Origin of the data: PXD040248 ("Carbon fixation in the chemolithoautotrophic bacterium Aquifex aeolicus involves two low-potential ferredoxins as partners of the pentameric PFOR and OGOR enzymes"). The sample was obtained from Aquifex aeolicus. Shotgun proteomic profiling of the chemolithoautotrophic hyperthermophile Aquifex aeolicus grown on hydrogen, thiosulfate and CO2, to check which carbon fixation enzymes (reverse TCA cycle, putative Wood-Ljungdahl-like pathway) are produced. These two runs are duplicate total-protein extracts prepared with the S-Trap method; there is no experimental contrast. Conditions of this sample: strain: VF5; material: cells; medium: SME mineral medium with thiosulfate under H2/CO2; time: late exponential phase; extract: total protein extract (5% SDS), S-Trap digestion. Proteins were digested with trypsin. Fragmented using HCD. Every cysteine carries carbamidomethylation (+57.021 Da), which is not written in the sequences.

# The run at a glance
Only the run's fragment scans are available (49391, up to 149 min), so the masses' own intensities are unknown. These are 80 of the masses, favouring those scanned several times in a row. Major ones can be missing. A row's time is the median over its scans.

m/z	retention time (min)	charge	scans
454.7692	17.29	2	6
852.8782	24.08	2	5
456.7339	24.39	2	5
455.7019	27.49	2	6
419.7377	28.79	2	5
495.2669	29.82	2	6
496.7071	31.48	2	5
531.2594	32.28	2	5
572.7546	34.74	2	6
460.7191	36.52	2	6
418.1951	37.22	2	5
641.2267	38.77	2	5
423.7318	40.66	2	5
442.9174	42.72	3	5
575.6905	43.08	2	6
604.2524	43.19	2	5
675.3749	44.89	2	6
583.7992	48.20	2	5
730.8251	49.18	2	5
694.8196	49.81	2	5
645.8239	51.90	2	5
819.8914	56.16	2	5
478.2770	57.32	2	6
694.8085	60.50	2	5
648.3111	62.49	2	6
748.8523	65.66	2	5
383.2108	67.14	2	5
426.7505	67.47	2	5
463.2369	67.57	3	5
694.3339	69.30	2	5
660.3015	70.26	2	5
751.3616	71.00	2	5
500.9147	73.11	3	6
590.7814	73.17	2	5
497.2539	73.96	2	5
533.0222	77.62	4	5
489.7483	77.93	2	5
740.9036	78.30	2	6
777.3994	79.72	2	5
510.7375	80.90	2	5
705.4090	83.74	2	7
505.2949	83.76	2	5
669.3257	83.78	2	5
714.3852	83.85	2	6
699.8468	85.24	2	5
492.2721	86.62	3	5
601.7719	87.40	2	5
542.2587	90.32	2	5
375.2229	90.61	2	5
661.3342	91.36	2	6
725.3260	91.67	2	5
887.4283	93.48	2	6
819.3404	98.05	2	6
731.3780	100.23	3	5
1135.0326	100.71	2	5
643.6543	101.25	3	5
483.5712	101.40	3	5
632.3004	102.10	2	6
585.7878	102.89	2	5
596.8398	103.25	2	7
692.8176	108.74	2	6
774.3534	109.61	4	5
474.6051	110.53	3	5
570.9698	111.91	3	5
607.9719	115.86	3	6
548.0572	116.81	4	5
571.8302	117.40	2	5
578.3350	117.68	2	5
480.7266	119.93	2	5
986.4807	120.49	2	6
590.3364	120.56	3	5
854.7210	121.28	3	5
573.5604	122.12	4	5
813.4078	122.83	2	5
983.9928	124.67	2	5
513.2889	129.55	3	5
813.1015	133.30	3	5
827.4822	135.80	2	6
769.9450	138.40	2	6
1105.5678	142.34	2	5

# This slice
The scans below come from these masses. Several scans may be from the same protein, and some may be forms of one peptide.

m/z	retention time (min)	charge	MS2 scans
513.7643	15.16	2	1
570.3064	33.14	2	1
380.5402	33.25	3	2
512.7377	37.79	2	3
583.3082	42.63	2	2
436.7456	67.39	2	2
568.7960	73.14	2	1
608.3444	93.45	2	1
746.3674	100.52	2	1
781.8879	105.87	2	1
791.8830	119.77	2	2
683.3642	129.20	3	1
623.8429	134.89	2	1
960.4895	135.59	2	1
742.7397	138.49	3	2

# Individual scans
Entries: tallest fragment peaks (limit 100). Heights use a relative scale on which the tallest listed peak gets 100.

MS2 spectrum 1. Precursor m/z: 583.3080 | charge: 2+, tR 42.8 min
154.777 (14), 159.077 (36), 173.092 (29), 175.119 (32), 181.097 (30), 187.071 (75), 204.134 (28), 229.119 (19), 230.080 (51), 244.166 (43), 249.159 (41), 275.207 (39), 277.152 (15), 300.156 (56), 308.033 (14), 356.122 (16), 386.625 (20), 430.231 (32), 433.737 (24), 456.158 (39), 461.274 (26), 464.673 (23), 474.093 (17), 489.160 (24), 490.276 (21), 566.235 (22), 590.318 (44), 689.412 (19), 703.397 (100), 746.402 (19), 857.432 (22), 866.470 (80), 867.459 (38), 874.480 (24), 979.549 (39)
Ranking:
1. GELYLEGEKK	99%
From: Uncharacterized protein aq_1978 (aq_1978, O67787)
Matched peaks: 159.077 is a2; 187.071 is b2; 275.207 is y2; 300.156 is b3; 433.737 is y7²⁺; 461.274 is y4; 490.276 is y8²⁺; 590.318 is y5; 703.397 is y6; 866.470 is y7; 979.549 is y8

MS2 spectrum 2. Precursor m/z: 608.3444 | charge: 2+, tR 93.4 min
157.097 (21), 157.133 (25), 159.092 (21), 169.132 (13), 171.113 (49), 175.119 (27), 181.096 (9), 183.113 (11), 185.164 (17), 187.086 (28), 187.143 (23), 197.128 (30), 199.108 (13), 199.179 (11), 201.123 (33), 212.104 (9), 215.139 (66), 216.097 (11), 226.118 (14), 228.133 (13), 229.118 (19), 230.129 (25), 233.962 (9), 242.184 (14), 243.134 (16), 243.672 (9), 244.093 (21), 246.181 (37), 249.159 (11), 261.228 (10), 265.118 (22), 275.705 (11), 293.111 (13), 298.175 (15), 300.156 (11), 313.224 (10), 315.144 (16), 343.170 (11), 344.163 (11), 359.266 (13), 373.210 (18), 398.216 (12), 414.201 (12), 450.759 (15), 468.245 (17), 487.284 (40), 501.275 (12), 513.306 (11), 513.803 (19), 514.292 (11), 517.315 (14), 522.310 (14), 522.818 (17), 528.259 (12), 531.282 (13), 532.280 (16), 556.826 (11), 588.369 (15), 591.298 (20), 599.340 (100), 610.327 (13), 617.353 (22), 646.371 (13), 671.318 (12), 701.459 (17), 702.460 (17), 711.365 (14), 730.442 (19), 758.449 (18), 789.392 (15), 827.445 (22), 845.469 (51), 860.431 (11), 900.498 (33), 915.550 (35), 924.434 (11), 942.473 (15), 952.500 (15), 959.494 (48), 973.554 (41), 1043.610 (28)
Ranking:
1. EIKDIEELVK	99%
From: Uncharacterized protein aq_1978 (aq_1978, O67787)
Matched peaks: 215.139 is a2; 243.134 is b2; 246.181 is y2; 359.266 is y3; 468.245 is b4-H2O; 487.284 is y8²⁺; 599.340 is b5; 617.353 is y5; 711.365 is b6-NH3; 730.442 is y6; 827.445 is y7-H2O; 845.469 is y7; 952.500 is b8-H2O; 973.554 is y8

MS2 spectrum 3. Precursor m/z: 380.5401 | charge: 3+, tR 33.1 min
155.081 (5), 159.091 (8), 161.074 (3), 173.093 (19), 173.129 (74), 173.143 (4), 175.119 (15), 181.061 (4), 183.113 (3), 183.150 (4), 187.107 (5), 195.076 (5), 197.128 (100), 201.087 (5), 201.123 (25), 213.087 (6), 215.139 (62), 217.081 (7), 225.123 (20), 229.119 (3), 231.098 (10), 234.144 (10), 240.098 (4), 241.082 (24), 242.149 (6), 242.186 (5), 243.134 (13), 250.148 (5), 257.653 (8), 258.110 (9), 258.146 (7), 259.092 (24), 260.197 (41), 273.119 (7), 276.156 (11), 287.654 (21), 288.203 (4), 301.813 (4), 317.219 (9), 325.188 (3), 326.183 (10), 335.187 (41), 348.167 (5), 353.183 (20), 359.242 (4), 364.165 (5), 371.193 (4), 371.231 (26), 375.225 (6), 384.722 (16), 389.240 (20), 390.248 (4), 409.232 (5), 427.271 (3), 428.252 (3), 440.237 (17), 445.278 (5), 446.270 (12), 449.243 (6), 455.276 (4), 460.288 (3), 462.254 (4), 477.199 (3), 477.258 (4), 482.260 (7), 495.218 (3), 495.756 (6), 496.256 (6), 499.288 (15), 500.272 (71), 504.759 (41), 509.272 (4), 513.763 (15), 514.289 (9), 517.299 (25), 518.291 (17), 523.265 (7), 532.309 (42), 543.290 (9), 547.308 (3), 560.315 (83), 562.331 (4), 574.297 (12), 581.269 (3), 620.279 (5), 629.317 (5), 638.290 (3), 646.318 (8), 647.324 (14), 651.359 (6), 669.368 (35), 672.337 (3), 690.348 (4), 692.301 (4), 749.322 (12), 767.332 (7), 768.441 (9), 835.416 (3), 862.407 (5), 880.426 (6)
Ranking:
1. LEEVHSQGLK	99%
From: 3-dehydroquinate dehydratase (aroD, O66440)
Matched peaks: 215.139 is a2; 225.123 is b2-H2O; 242.186 is y2-H2O; 243.134 is b2; 257.653 is y5-H2O²⁺; 258.146 is y5-NH3²⁺; 260.197 is y2; 273.119 is internal SQG; 317.219 is y3; 326.183 is y6-H2O²⁺; 335.187 is y6²⁺; 384.722 is y7²⁺; 428.252 is y4-NH3; 440.237 is y8-H2O²⁺; 445.278 is y4; 449.243 is y8²⁺; 495.218 is internal EEVH; 504.759 is y9-H2O²⁺; 513.763 is y9²⁺; 532.309 is y5; 651.359 is y6-H2O; 669.368 is y6; 768.441 is y7; 862.407 is b8-H2O

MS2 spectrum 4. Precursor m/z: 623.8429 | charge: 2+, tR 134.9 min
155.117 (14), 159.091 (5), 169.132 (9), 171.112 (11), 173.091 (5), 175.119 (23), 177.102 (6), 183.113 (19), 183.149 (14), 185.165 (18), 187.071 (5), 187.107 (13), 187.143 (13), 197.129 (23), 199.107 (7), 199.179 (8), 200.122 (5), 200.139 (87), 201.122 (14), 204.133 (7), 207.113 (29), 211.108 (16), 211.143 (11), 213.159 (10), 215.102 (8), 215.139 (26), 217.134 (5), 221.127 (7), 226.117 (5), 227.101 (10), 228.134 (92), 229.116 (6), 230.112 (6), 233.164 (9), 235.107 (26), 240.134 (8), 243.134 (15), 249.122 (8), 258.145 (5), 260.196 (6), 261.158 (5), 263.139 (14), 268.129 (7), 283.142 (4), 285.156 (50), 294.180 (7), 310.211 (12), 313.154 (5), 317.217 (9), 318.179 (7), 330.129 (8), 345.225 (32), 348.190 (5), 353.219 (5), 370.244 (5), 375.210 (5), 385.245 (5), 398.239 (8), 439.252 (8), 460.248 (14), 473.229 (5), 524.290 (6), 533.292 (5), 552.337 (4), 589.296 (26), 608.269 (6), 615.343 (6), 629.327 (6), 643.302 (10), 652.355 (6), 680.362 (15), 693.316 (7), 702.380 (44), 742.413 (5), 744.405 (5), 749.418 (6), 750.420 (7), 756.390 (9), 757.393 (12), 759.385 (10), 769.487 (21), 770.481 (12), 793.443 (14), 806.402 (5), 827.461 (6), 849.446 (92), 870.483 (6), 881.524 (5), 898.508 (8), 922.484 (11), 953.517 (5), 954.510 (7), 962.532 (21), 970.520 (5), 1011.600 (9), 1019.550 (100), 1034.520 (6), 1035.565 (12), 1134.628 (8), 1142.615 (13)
Ranking:
1. NLGLFIEDLGR	99%
From: Uncharacterized protein aq_1453 (aq_1453, O67438)
Matched peaks: 171.112 is internal LG; 175.119 is y1; 200.139 is a2; 201.122 is internal DL-CO; 211.108 is b2-NH3; 215.139 is internal IE-CO; 228.134 is b2; 229.116 is internal DL; 233.164 is internal LF-CO; 243.134 is internal IE; 261.158 is internal LF; 268.129 is b3-NH3; 285.156 is b3; 318.179 is internal GLF; 345.225 is y3; 370.244 is a4; 398.239 is b4; 460.248 is y4; 589.296 is y5; 702.380 is y6; 849.446 is y7; 962.532 is y8; 1019.550 is y9
Apparently also in the isolation window: REDLELLTFPLGAYTK/3 at m/z 622.67, with 643.302 is b5; 749.418 is y7; 756.390 is b6; 970.520 is b8

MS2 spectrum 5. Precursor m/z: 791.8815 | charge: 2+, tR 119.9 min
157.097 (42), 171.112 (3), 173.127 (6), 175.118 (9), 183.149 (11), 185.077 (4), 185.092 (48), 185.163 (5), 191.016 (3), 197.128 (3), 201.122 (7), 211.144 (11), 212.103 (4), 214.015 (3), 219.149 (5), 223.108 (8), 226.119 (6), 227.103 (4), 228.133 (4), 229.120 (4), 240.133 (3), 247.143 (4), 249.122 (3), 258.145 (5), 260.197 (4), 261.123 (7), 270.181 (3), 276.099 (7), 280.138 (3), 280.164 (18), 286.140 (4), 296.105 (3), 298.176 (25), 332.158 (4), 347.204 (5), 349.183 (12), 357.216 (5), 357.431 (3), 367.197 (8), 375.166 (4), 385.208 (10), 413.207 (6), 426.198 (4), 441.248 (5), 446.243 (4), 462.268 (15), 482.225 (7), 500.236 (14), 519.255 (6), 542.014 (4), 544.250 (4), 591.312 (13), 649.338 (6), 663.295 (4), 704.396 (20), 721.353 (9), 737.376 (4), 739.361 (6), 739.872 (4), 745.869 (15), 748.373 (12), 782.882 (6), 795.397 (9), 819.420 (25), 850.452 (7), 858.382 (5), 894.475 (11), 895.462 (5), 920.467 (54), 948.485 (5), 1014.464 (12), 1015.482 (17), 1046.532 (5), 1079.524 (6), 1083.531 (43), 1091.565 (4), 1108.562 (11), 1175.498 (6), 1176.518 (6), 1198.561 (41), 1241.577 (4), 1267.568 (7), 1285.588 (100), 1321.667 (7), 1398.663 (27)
Ranking:
1. SPLSDYTDIELSSR	99%
From: 3-dehydroquinate dehydratase (aroD, O66440)
Matched peaks: 157.097 is a2; 173.127 is internal LS-CO; 175.118 is y1; 183.149 is internal PL-CO; 185.092 is b2; 201.122 is internal LS; 211.144 is internal PL; 229.120 is internal DI; 270.181 is a3; 280.164 is b3-H2O; 298.176 is b3; 332.158 is y3-NH3; 349.183 is y3; 357.216 is a4; 367.197 is b4-H2O; 385.208 is b4; 462.268 is y4; 482.225 is b5-H2O; 500.236 is b5; 591.312 is y5; 663.295 is b6; 704.396 is y6; 739.361 is y13-H2O²⁺; 748.373 is y13²⁺; 782.882 is prec-H2O²⁺; 819.420 is y7; 920.467 is y8; 1083.531 is y9; 1198.561 is y10; 1267.568 is y11-H2O; 1285.588 is y11; 1398.663 is y12

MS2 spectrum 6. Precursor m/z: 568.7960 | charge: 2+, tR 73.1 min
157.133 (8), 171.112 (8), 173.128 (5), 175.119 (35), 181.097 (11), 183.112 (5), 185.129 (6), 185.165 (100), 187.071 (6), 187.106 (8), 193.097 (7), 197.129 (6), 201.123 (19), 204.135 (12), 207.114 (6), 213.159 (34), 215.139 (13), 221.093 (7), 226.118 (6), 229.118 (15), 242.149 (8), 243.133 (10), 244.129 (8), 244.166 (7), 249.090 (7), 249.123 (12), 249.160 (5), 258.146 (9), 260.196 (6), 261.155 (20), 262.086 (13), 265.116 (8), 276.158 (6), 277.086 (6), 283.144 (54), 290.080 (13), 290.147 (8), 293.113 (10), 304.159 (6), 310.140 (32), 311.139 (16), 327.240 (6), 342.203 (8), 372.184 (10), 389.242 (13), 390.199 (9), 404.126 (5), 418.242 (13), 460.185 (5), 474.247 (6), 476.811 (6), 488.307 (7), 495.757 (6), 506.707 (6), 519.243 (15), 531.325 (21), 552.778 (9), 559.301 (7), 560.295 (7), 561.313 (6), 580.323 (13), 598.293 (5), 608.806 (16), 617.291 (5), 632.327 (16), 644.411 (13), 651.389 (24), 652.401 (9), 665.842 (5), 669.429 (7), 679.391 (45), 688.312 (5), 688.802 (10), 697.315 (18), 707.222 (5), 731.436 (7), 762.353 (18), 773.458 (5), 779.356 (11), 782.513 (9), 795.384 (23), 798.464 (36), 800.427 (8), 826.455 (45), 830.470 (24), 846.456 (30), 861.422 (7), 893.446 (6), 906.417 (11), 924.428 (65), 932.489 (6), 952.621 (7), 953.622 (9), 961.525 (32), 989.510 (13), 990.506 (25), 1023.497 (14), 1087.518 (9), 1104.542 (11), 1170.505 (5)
Ranking:
1. LVEYLEENK	99%
From: Uncharacterized protein aq_1453 (aq_1453, O67438)
Matched peaks: 185.165 is a2; 213.159 is b2; 244.129 is y2-NH3; 261.155 is y2; 342.203 is b3; 372.184 is y3-H2O; 390.199 is y3; 519.243 is y4; 632.327 is y5; 795.384 is y6; 906.417 is y7-H2O; 924.428 is y7; 1023.497 is y8

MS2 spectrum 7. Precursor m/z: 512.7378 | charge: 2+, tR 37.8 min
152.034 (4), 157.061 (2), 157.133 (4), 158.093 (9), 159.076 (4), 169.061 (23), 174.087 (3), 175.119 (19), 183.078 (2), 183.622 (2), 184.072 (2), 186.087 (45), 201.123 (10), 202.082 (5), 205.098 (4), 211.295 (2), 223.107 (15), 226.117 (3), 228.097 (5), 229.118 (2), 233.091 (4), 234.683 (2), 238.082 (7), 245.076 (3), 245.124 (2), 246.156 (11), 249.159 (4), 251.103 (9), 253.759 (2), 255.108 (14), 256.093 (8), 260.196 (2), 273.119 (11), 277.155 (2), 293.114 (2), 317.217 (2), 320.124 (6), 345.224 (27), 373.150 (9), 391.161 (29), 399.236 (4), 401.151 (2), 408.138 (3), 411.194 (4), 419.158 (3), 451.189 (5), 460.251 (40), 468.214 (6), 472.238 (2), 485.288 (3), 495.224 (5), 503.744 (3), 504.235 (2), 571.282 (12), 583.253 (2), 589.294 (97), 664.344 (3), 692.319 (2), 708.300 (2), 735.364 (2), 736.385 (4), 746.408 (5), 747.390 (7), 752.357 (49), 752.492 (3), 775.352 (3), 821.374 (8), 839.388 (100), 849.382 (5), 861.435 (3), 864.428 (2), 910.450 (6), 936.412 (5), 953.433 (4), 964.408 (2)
Ranking:
1. ANSYEDVAR	99%
From: 3-dehydroquinate dehydratase (aroD, O66440)
Matched peaks: 158.093 is a2; 169.061 is b2-NH3; 174.087 is internal NS-CO; 175.119 is y1; 184.072 is internal NS-H2O; 186.087 is b2; 202.082 is internal NS; 223.107 is internal SY-CO; 233.091 is internal SY-H2O; 245.076 is internal ED; 245.124 is a3; 246.156 is y2; 251.103 is internal SY; 255.108 is b3-H2O; 256.093 is b3-NH3; 273.119 is b3; 293.114 is internal YE; 345.224 is y3; 408.138 is internal YED; 411.194 is y7-H2O²⁺; 419.158 is b4-NH3; 460.251 is y4; 468.214 is y8-H2O²⁺; 571.282 is y5-H2O; 589.294 is y5; 752.357 is y6; 821.374 is y7-H2O; 839.388 is y7; 936.412 is y8-NH3; 953.433 is y8

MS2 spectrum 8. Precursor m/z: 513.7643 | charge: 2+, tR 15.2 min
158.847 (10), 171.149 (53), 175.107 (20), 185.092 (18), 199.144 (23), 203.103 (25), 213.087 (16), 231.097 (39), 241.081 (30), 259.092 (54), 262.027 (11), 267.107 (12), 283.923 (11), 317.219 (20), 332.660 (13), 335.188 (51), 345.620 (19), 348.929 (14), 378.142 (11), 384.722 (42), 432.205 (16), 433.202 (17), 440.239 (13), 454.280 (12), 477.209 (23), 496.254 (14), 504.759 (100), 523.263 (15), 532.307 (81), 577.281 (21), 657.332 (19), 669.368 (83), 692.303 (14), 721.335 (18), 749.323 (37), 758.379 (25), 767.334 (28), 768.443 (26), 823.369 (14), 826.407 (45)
Against scan 3, this peptide measures about 113.08 Da lighter. Recurring here: that scan's y3, y5, y6, y6²⁺, y7 and y7²⁺.
Ranking:
1. EEVHSQGLK	99%
From: 3-dehydroquinate dehydratase (aroD, O66440)
Matched peaks: 231.097 is a2; 241.081 is b2-H2O; 259.092 is b2; 317.219 is y3; 335.188 is y6²⁺; 384.722 is y7²⁺; 440.239 is y8-H2O²⁺; 477.209 is b4-H2O; 504.759 is prec-H2O²⁺; 532.307 is y5; 669.368 is y6; 692.303 is b6-H2O; 749.323 is b7-H2O; 767.334 is b7; 768.443 is y7

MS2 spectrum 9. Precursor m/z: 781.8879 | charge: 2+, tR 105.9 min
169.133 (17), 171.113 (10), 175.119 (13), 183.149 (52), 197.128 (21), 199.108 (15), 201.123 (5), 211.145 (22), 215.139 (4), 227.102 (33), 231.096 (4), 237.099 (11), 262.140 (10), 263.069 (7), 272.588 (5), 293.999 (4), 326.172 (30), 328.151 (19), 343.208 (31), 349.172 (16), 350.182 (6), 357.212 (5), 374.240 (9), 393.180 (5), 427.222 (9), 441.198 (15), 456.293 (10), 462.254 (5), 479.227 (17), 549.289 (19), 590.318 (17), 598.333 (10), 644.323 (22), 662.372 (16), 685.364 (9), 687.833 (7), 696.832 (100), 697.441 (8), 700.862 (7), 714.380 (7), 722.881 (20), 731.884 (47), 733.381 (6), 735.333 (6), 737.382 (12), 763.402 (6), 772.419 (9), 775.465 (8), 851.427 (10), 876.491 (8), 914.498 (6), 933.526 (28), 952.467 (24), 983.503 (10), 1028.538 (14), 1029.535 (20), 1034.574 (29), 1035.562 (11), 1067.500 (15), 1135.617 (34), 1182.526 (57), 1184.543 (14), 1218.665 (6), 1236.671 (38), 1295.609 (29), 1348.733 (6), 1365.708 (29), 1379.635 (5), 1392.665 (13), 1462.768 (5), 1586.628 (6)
Ranking:
1. AVPLDDTNFSENLK	99%
From: 3-dehydroquinate dehydratase (aroD, O66440)
Matched peaks: 171.113 is b2; 326.172 is internal PLD; 357.212 is y3-NH3; 374.240 is y3; 441.198 is internal PLDD; 590.318 is y5; 687.833 is y12-H2O²⁺; 696.832 is y12²⁺; 737.382 is y6; 851.427 is y7; 952.467 is y8; 1067.500 is y9; 1182.526 is y10; 1295.609 is y11; 1392.665 is y12

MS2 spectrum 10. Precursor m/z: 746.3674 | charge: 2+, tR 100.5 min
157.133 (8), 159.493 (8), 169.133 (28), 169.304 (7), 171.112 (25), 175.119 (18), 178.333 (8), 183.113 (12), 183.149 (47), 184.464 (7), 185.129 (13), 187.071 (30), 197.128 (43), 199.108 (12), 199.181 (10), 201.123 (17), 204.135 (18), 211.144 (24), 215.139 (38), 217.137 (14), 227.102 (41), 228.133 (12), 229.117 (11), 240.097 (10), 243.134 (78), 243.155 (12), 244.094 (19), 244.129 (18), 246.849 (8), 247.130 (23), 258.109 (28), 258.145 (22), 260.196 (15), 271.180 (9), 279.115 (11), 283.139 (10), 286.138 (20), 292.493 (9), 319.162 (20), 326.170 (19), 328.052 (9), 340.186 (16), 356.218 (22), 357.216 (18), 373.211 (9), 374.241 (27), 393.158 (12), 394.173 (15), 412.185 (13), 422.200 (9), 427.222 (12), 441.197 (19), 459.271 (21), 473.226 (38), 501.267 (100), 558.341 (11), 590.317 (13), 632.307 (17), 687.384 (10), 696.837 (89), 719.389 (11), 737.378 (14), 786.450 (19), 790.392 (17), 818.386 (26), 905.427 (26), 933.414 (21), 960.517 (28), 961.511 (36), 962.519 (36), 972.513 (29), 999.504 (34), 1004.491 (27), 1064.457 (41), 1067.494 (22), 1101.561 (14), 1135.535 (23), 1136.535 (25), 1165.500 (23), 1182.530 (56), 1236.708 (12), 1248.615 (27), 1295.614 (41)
Compared with scan 9, this peptide measures about 71.04 Da lighter. Recurring here: scan 9's y3, y5, y6, y9, y10, y11 and y12²⁺.
Ranking:
1. VPLDDTNFSENLK	99%
From: 3-dehydroquinate dehydratase (aroD, O66440)
Matched peaks: 169.133 is a2; 197.128 is b2; 260.196 is y2; 326.170 is internal PLD; 357.216 is y3-NH3; 374.241 is y3; 441.197 is internal PLDD; 590.317 is y5; 696.837 is y12²⁺; 737.378 is y6; 1067.494 is y9; 1165.500 is y10-NH3; 1182.530 is y10; 1295.614 is y11

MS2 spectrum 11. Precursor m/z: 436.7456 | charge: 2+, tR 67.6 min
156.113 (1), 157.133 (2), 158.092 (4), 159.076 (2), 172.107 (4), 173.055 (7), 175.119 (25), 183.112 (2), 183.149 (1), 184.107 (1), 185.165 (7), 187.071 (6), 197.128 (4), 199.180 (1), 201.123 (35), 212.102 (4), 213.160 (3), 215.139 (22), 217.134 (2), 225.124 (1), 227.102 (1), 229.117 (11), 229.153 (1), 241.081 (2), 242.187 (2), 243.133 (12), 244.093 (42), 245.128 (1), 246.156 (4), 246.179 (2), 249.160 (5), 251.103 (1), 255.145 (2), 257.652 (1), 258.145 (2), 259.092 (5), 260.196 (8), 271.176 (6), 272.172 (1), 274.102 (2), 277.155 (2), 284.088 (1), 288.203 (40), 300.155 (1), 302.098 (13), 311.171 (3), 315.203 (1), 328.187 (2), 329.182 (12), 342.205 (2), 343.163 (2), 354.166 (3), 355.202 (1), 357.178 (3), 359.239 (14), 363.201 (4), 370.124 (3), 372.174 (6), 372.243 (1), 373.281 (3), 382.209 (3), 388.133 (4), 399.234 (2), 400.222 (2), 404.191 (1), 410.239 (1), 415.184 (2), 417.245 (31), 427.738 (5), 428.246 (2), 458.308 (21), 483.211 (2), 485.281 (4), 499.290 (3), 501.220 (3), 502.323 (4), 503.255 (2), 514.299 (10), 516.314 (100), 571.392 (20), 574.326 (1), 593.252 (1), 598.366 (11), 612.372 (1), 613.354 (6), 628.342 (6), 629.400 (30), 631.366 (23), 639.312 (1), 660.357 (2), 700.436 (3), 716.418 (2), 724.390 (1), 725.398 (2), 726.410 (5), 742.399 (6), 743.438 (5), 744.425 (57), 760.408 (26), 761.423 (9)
Ranking:
1. GADIVELR	99%
From: 3-dehydroquinate dehydratase (aroD, O66440)
Matched peaks: 158.092 is y1-NH3; 159.076 is internal AD-CO; 175.119 is y1; 185.165 is internal IV-CO; 187.071 is internal AD; 201.123 is internal DI-CO; 213.160 is internal IV; 215.139 is internal EL-CO; 225.124 is internal EL-H2O; 229.117 is internal DI; 243.133 is internal EL; 244.093 is b3; 271.176 is y2-NH3; 288.203 is y2; 300.155 is internal ADI; 315.203 is y5²⁺; 328.187 is internal DIV; 329.182 is a4; 342.205 is internal IVE; 357.178 is b4; 399.234 is y3-H2O; 400.222 is y3-NH3; 417.245 is y3; 427.738 is prec-H2O²⁺; 499.290 is y4-NH3; 516.314 is y4; 612.372 is y5-NH3; 629.400 is y5; 726.410 is y6-H2O; 744.425 is y6

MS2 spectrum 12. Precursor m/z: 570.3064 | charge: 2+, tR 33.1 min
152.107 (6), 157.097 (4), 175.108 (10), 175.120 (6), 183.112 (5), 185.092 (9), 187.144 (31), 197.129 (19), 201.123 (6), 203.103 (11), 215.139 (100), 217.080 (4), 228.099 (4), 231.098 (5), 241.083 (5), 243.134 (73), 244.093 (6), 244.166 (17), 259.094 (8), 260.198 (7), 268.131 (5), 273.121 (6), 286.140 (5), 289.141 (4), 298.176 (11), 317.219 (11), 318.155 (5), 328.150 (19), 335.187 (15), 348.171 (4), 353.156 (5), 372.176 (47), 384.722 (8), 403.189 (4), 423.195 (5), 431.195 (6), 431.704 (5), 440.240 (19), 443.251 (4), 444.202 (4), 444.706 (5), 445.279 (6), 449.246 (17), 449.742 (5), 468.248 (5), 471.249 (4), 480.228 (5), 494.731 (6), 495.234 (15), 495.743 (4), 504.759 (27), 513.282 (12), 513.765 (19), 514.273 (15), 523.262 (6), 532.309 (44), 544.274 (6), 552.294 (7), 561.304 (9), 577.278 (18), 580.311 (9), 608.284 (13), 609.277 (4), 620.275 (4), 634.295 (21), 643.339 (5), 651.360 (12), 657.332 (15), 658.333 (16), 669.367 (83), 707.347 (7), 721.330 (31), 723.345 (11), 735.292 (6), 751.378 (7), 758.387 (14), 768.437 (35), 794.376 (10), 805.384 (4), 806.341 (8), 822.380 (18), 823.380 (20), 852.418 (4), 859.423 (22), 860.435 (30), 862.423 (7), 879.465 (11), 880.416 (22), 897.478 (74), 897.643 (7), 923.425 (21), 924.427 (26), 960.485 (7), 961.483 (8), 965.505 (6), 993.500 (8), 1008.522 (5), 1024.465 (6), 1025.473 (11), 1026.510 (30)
Same neutral mass as scan 3, in a different charge state and at about the same time. The peaks in common include scan 3's y4, y5, y6, y6²⁺, y7, y7²⁺, y8²⁺ and y9²⁺.
Ranking:
1. LEEVHSQGLK	99%
From: 3-dehydroquinate dehydratase (aroD, O66440)
Matched peaks: 215.139 is a2; 231.098 is internal EE-CO; 241.083 is internal EE-H2O; 243.134 is b2; 259.094 is internal EE; 260.198 is y2; 273.121 is internal SQG; 317.219 is y3; 335.187 is y6²⁺; 348.171 is b6²⁺; 353.156 is internal HSQ; 372.176 is b3; 384.722 is y7²⁺; 431.704 is b8-H2O²⁺; 440.240 is y8-H2O²⁺; 443.251 is a4; 445.279 is y4; 449.246 is y8²⁺; 471.249 is b4; 504.759 is y9-H2O²⁺; 513.765 is y9²⁺; 532.309 is y5; 561.304 is prec-H2O²⁺; 651.360 is y6-H2O; 669.367 is y6; 768.437 is y7; 805.384 is b7-H2O; 852.418 is a8; 879.465 is y8-H2O; 880.416 is b8; 897.478 is y8; 965.505 is a9; 993.500 is b9

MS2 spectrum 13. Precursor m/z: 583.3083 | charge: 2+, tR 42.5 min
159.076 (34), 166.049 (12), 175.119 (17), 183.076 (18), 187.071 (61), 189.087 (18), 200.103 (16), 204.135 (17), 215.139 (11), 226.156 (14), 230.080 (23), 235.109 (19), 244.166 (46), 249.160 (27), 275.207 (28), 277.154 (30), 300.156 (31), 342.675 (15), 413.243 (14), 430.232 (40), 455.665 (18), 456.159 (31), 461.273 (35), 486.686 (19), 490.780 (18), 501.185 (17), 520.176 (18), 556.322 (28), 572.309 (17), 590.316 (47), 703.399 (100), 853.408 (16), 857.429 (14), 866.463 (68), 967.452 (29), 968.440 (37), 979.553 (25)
The same precursor as scan 1 and at about the same time. The peaks in common include that scan's b2, b3, y2, y4, y5, y6, y7 and y8.
Ranking:
1. GELYLEGEKK	99%
From: Uncharacterized protein aq_1978 (aq_1978, O67787)
Matched peaks: 159.076 is a2; 187.071 is b2; 249.160 is internal LY-CO; 275.207 is y2; 277.154 is internal LY; 300.156 is b3; 461.273 is y4; 572.309 is y5-H2O; 590.316 is y5; 703.399 is y6; 866.463 is y7; 979.553 is y8

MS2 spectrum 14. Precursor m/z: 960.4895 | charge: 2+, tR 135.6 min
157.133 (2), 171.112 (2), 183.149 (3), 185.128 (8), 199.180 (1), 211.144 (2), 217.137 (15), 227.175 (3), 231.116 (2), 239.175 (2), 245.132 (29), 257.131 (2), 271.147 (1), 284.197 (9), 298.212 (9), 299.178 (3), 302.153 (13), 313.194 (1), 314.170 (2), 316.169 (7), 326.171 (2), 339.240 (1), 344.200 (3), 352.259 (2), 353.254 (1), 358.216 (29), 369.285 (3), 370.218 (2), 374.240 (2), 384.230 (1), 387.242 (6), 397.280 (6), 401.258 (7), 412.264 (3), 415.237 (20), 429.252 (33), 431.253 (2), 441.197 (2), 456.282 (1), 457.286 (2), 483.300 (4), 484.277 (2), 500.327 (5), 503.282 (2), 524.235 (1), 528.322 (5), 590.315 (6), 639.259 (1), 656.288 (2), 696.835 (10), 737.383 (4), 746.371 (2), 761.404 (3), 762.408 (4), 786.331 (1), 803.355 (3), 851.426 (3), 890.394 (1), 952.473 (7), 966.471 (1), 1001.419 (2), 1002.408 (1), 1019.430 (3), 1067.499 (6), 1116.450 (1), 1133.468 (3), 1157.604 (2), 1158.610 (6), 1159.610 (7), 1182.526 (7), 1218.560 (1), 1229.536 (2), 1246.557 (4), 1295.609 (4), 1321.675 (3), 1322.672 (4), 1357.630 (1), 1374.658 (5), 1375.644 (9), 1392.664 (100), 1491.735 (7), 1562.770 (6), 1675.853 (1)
Compared with scan 9, the neutral mass is about 357.20 Da heavier. Shared peaks include scan 9's y6, y7, y8, y9, y10, y11, y12 and y12²⁺. Shifted by that mass: scan 9's b2 to 528.322 (b5 here).
Ranking:
1. MLIAVPLDDTNFSENLK	99%
From: 3-dehydroquinate dehydratase (aroD, O66440)
Matched peaks: 171.112 is internal AV; 183.149 is internal PL-CO; 199.180 is internal LI-CO; 211.144 is internal PL; 217.137 is a2; 227.175 is internal LI; 245.132 is b2; 284.197 is internal IAV; 298.212 is internal LIA; 326.171 is internal PLD; 358.216 is b3; 374.240 is y3; 397.280 is internal LIAV; 401.258 is a4; 429.252 is b4; 441.197 is internal PLDD; 500.327 is a5; 503.282 is y4; 528.322 is b5; 590.315 is y5; 656.288 is internal PLDDTN; 696.835 is y12²⁺; 737.383 is y6; 746.371 is y13²⁺; 851.426 is y7; 952.473 is y8; 1067.499 is y9; 1182.526 is y10; 1295.609 is y11; 1374.658 is y12-H2O; 1375.644 is y12-NH3; 1392.664 is y12; 1491.735 is y13; 1562.770 is y14; 1675.853 is y15
Apparently also in the isolation window: LAELGIYPAIDPLESTSK/2 at m/z 959.01, with 185.128 is b2; 314.170 is b3; 484.277 is b5; 761.404 is y7; 1157.604 is y11

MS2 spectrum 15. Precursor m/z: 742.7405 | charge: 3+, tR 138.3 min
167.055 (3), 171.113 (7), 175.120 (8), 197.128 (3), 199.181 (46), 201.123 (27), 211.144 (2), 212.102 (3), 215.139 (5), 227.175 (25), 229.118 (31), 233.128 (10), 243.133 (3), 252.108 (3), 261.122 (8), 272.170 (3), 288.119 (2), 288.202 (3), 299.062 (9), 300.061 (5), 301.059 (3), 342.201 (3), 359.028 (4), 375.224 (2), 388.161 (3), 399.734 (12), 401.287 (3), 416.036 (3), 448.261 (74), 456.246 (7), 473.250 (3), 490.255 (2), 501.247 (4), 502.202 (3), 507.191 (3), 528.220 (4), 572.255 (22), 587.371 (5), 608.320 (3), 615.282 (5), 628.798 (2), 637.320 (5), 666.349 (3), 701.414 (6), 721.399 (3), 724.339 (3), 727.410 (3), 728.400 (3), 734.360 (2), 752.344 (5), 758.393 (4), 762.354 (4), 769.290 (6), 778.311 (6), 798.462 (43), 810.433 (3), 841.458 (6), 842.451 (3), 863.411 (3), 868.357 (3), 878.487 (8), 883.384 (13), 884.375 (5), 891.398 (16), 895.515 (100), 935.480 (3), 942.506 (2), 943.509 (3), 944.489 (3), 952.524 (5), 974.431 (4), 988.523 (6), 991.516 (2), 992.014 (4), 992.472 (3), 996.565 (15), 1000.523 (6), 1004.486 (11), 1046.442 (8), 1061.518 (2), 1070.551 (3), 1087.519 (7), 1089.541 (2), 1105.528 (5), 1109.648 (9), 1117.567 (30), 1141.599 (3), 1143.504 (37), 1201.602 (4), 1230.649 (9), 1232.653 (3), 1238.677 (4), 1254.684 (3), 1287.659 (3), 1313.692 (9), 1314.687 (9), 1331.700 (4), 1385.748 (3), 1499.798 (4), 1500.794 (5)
Ranking:
1. LIISYHNFELTPPNWIIR	99%
From: 3-dehydroquinate dehydratase (aroD, O66440)
Matched peaks: 175.120 is y1; 197.128 is internal LT-H2O; 199.181 is a2; 201.123 is internal IS; 212.102 is internal PN; 215.139 is internal LT; 227.175 is b2; 243.133 is internal EL; 252.108 is internal HN; 288.202 is y2; 388.161 is internal SYH; 399.734 is y6²⁺; 401.287 is y3; 448.261 is y7²⁺; 501.247 is internal ISYH; 502.202 is internal SYHN; 528.220 is internal HNFE; 587.371 is y4; 608.320 is internal PPNWI; 666.349 is b11²⁺; 701.414 is y5; 721.399 is internal PPNWII; 727.410 is b6; 798.462 is y6; 841.458 is b7; 878.487 is y7-NH3; 895.515 is y7; 988.523 is b8; 991.516 is y16-H2O²⁺; 992.014 is y16-NH3²⁺; 996.565 is y8; 1000.523 is y16²⁺; 1109.648 is y9; 1117.567 is b9; 1230.649 is b10; 1238.677 is y10; 1313.692 is b11-H2O; 1314.687 is b11-NH3; 1331.700 is b11; 1385.748 is y11; 1499.798 is y12; 1500.794 is y12 M+1

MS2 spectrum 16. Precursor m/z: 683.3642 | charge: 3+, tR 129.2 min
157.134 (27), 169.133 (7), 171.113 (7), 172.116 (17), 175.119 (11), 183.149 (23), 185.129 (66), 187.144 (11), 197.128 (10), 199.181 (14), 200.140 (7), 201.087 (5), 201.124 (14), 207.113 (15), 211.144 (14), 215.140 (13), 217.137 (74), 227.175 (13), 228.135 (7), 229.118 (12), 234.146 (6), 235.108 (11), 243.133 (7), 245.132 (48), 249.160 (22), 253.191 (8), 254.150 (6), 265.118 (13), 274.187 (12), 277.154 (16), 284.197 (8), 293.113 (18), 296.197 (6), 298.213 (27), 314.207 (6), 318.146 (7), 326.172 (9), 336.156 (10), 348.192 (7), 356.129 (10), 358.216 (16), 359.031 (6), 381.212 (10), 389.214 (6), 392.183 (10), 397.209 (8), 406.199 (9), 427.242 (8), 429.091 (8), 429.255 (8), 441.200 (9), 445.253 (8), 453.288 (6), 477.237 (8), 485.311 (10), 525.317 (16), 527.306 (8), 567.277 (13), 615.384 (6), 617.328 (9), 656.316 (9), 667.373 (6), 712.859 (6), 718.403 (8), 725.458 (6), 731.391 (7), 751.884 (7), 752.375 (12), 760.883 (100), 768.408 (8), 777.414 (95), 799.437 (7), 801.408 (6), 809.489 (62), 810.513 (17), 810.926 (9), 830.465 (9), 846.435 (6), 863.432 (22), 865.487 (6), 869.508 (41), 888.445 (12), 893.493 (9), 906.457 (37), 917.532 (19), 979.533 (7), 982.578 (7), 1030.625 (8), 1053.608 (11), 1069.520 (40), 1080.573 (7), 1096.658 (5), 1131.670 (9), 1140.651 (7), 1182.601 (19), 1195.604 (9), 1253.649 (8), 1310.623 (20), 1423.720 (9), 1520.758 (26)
Against scan 14, this peptide measures about 128.11 Da heavier. Shared peaks include scan 14's b2, b3 and b4. Shifted by that mass: scan 14's y6 to 865.487 (y7 here), y7 to 979.533 (y8 here), y8 to 1080.573 (y9 here), y9 to 1195.604 (y10 here), y10 to 1310.623 (y11 here).
Ranking:
1. MLIAVPLDDTNFSENLKK	99%
From: 3-dehydroquinate dehydratase (aroD, O66440)
Matched peaks: 217.137 is a2; 245.132 is b2; 284.197 is internal IAV; 326.172 is internal PLD; 358.216 is b3; 429.255 is b4; 441.200 is internal PLDD; 485.311 is y4-NH3; 718.403 is y6; 751.884 is y13-H2O²⁺; 752.375 is y13-NH3²⁺; 760.883 is y13²⁺; 801.408 is y14-H2O²⁺; 865.487 is y7; 979.533 is y8; 1080.573 is y9; 1195.604 is y10; 1310.623 is y11; 1423.720 is y12; 1520.758 is y13
Apparently also in the isolation window: LALYEPLGEFSK/2 at m/z 683.87, with 185.129 is b2; 234.146 is y2; 298.213 is b3; 381.212 is y3; 567.277 is y5; 777.414 is y7; 906.457 is y8; 1069.520 is y9; 1182.601 is y10; 1253.649 is y11

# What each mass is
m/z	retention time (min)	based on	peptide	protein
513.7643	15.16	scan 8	EEVHSQGLK	aroD
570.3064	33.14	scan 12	LEEVHSQGLK	aroD
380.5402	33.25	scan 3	LEEVHSQGLK	aroD
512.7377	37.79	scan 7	ANSYEDVAR	aroD
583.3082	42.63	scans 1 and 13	GELYLEGEKK	aq_1978
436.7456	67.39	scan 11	GADIVELR	aroD
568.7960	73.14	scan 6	LVEYLEENK	aq_1453
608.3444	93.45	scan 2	EIKDIEELVK	aq_1978
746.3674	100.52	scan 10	VPLDDTNFSENLK	aroD
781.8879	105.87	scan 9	AVPLDDTNFSENLK	aroD
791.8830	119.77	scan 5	SPLSDYTDIELSSR	aroD
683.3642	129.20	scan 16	MLIAVPLDDTNFSENLKK	aroD
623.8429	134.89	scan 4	NLGLFIEDLGR	aq_1453
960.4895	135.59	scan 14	MLIAVPLDDTNFSENLK	aroD
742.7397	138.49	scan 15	LIISYHNFELTPPNWIIR	aroD

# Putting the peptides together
- Scans 1, 2 and 13: 2 peptides of Uncharacterized protein aq_1978 (aq_1978, O67787). These scans cover residues 8-17 and 67-76 of its 121 residues.
- Scans 3, 5, 7, 8, 9, 10, 11, 12, 14, 15 and 16: 10 peptides of 3-dehydroquinate dehydratase (aroD, O66440). These scans cover residues 1-18, 23-30, 46-55, 81-94, 111-128 and 147-155 of its 219 residues.
- Scans 4 and 6: 2 peptides of Uncharacterized protein aq_1453 (aq_1453, O67438). These scans cover residues 115-123 and 137-147 of its 270 residues.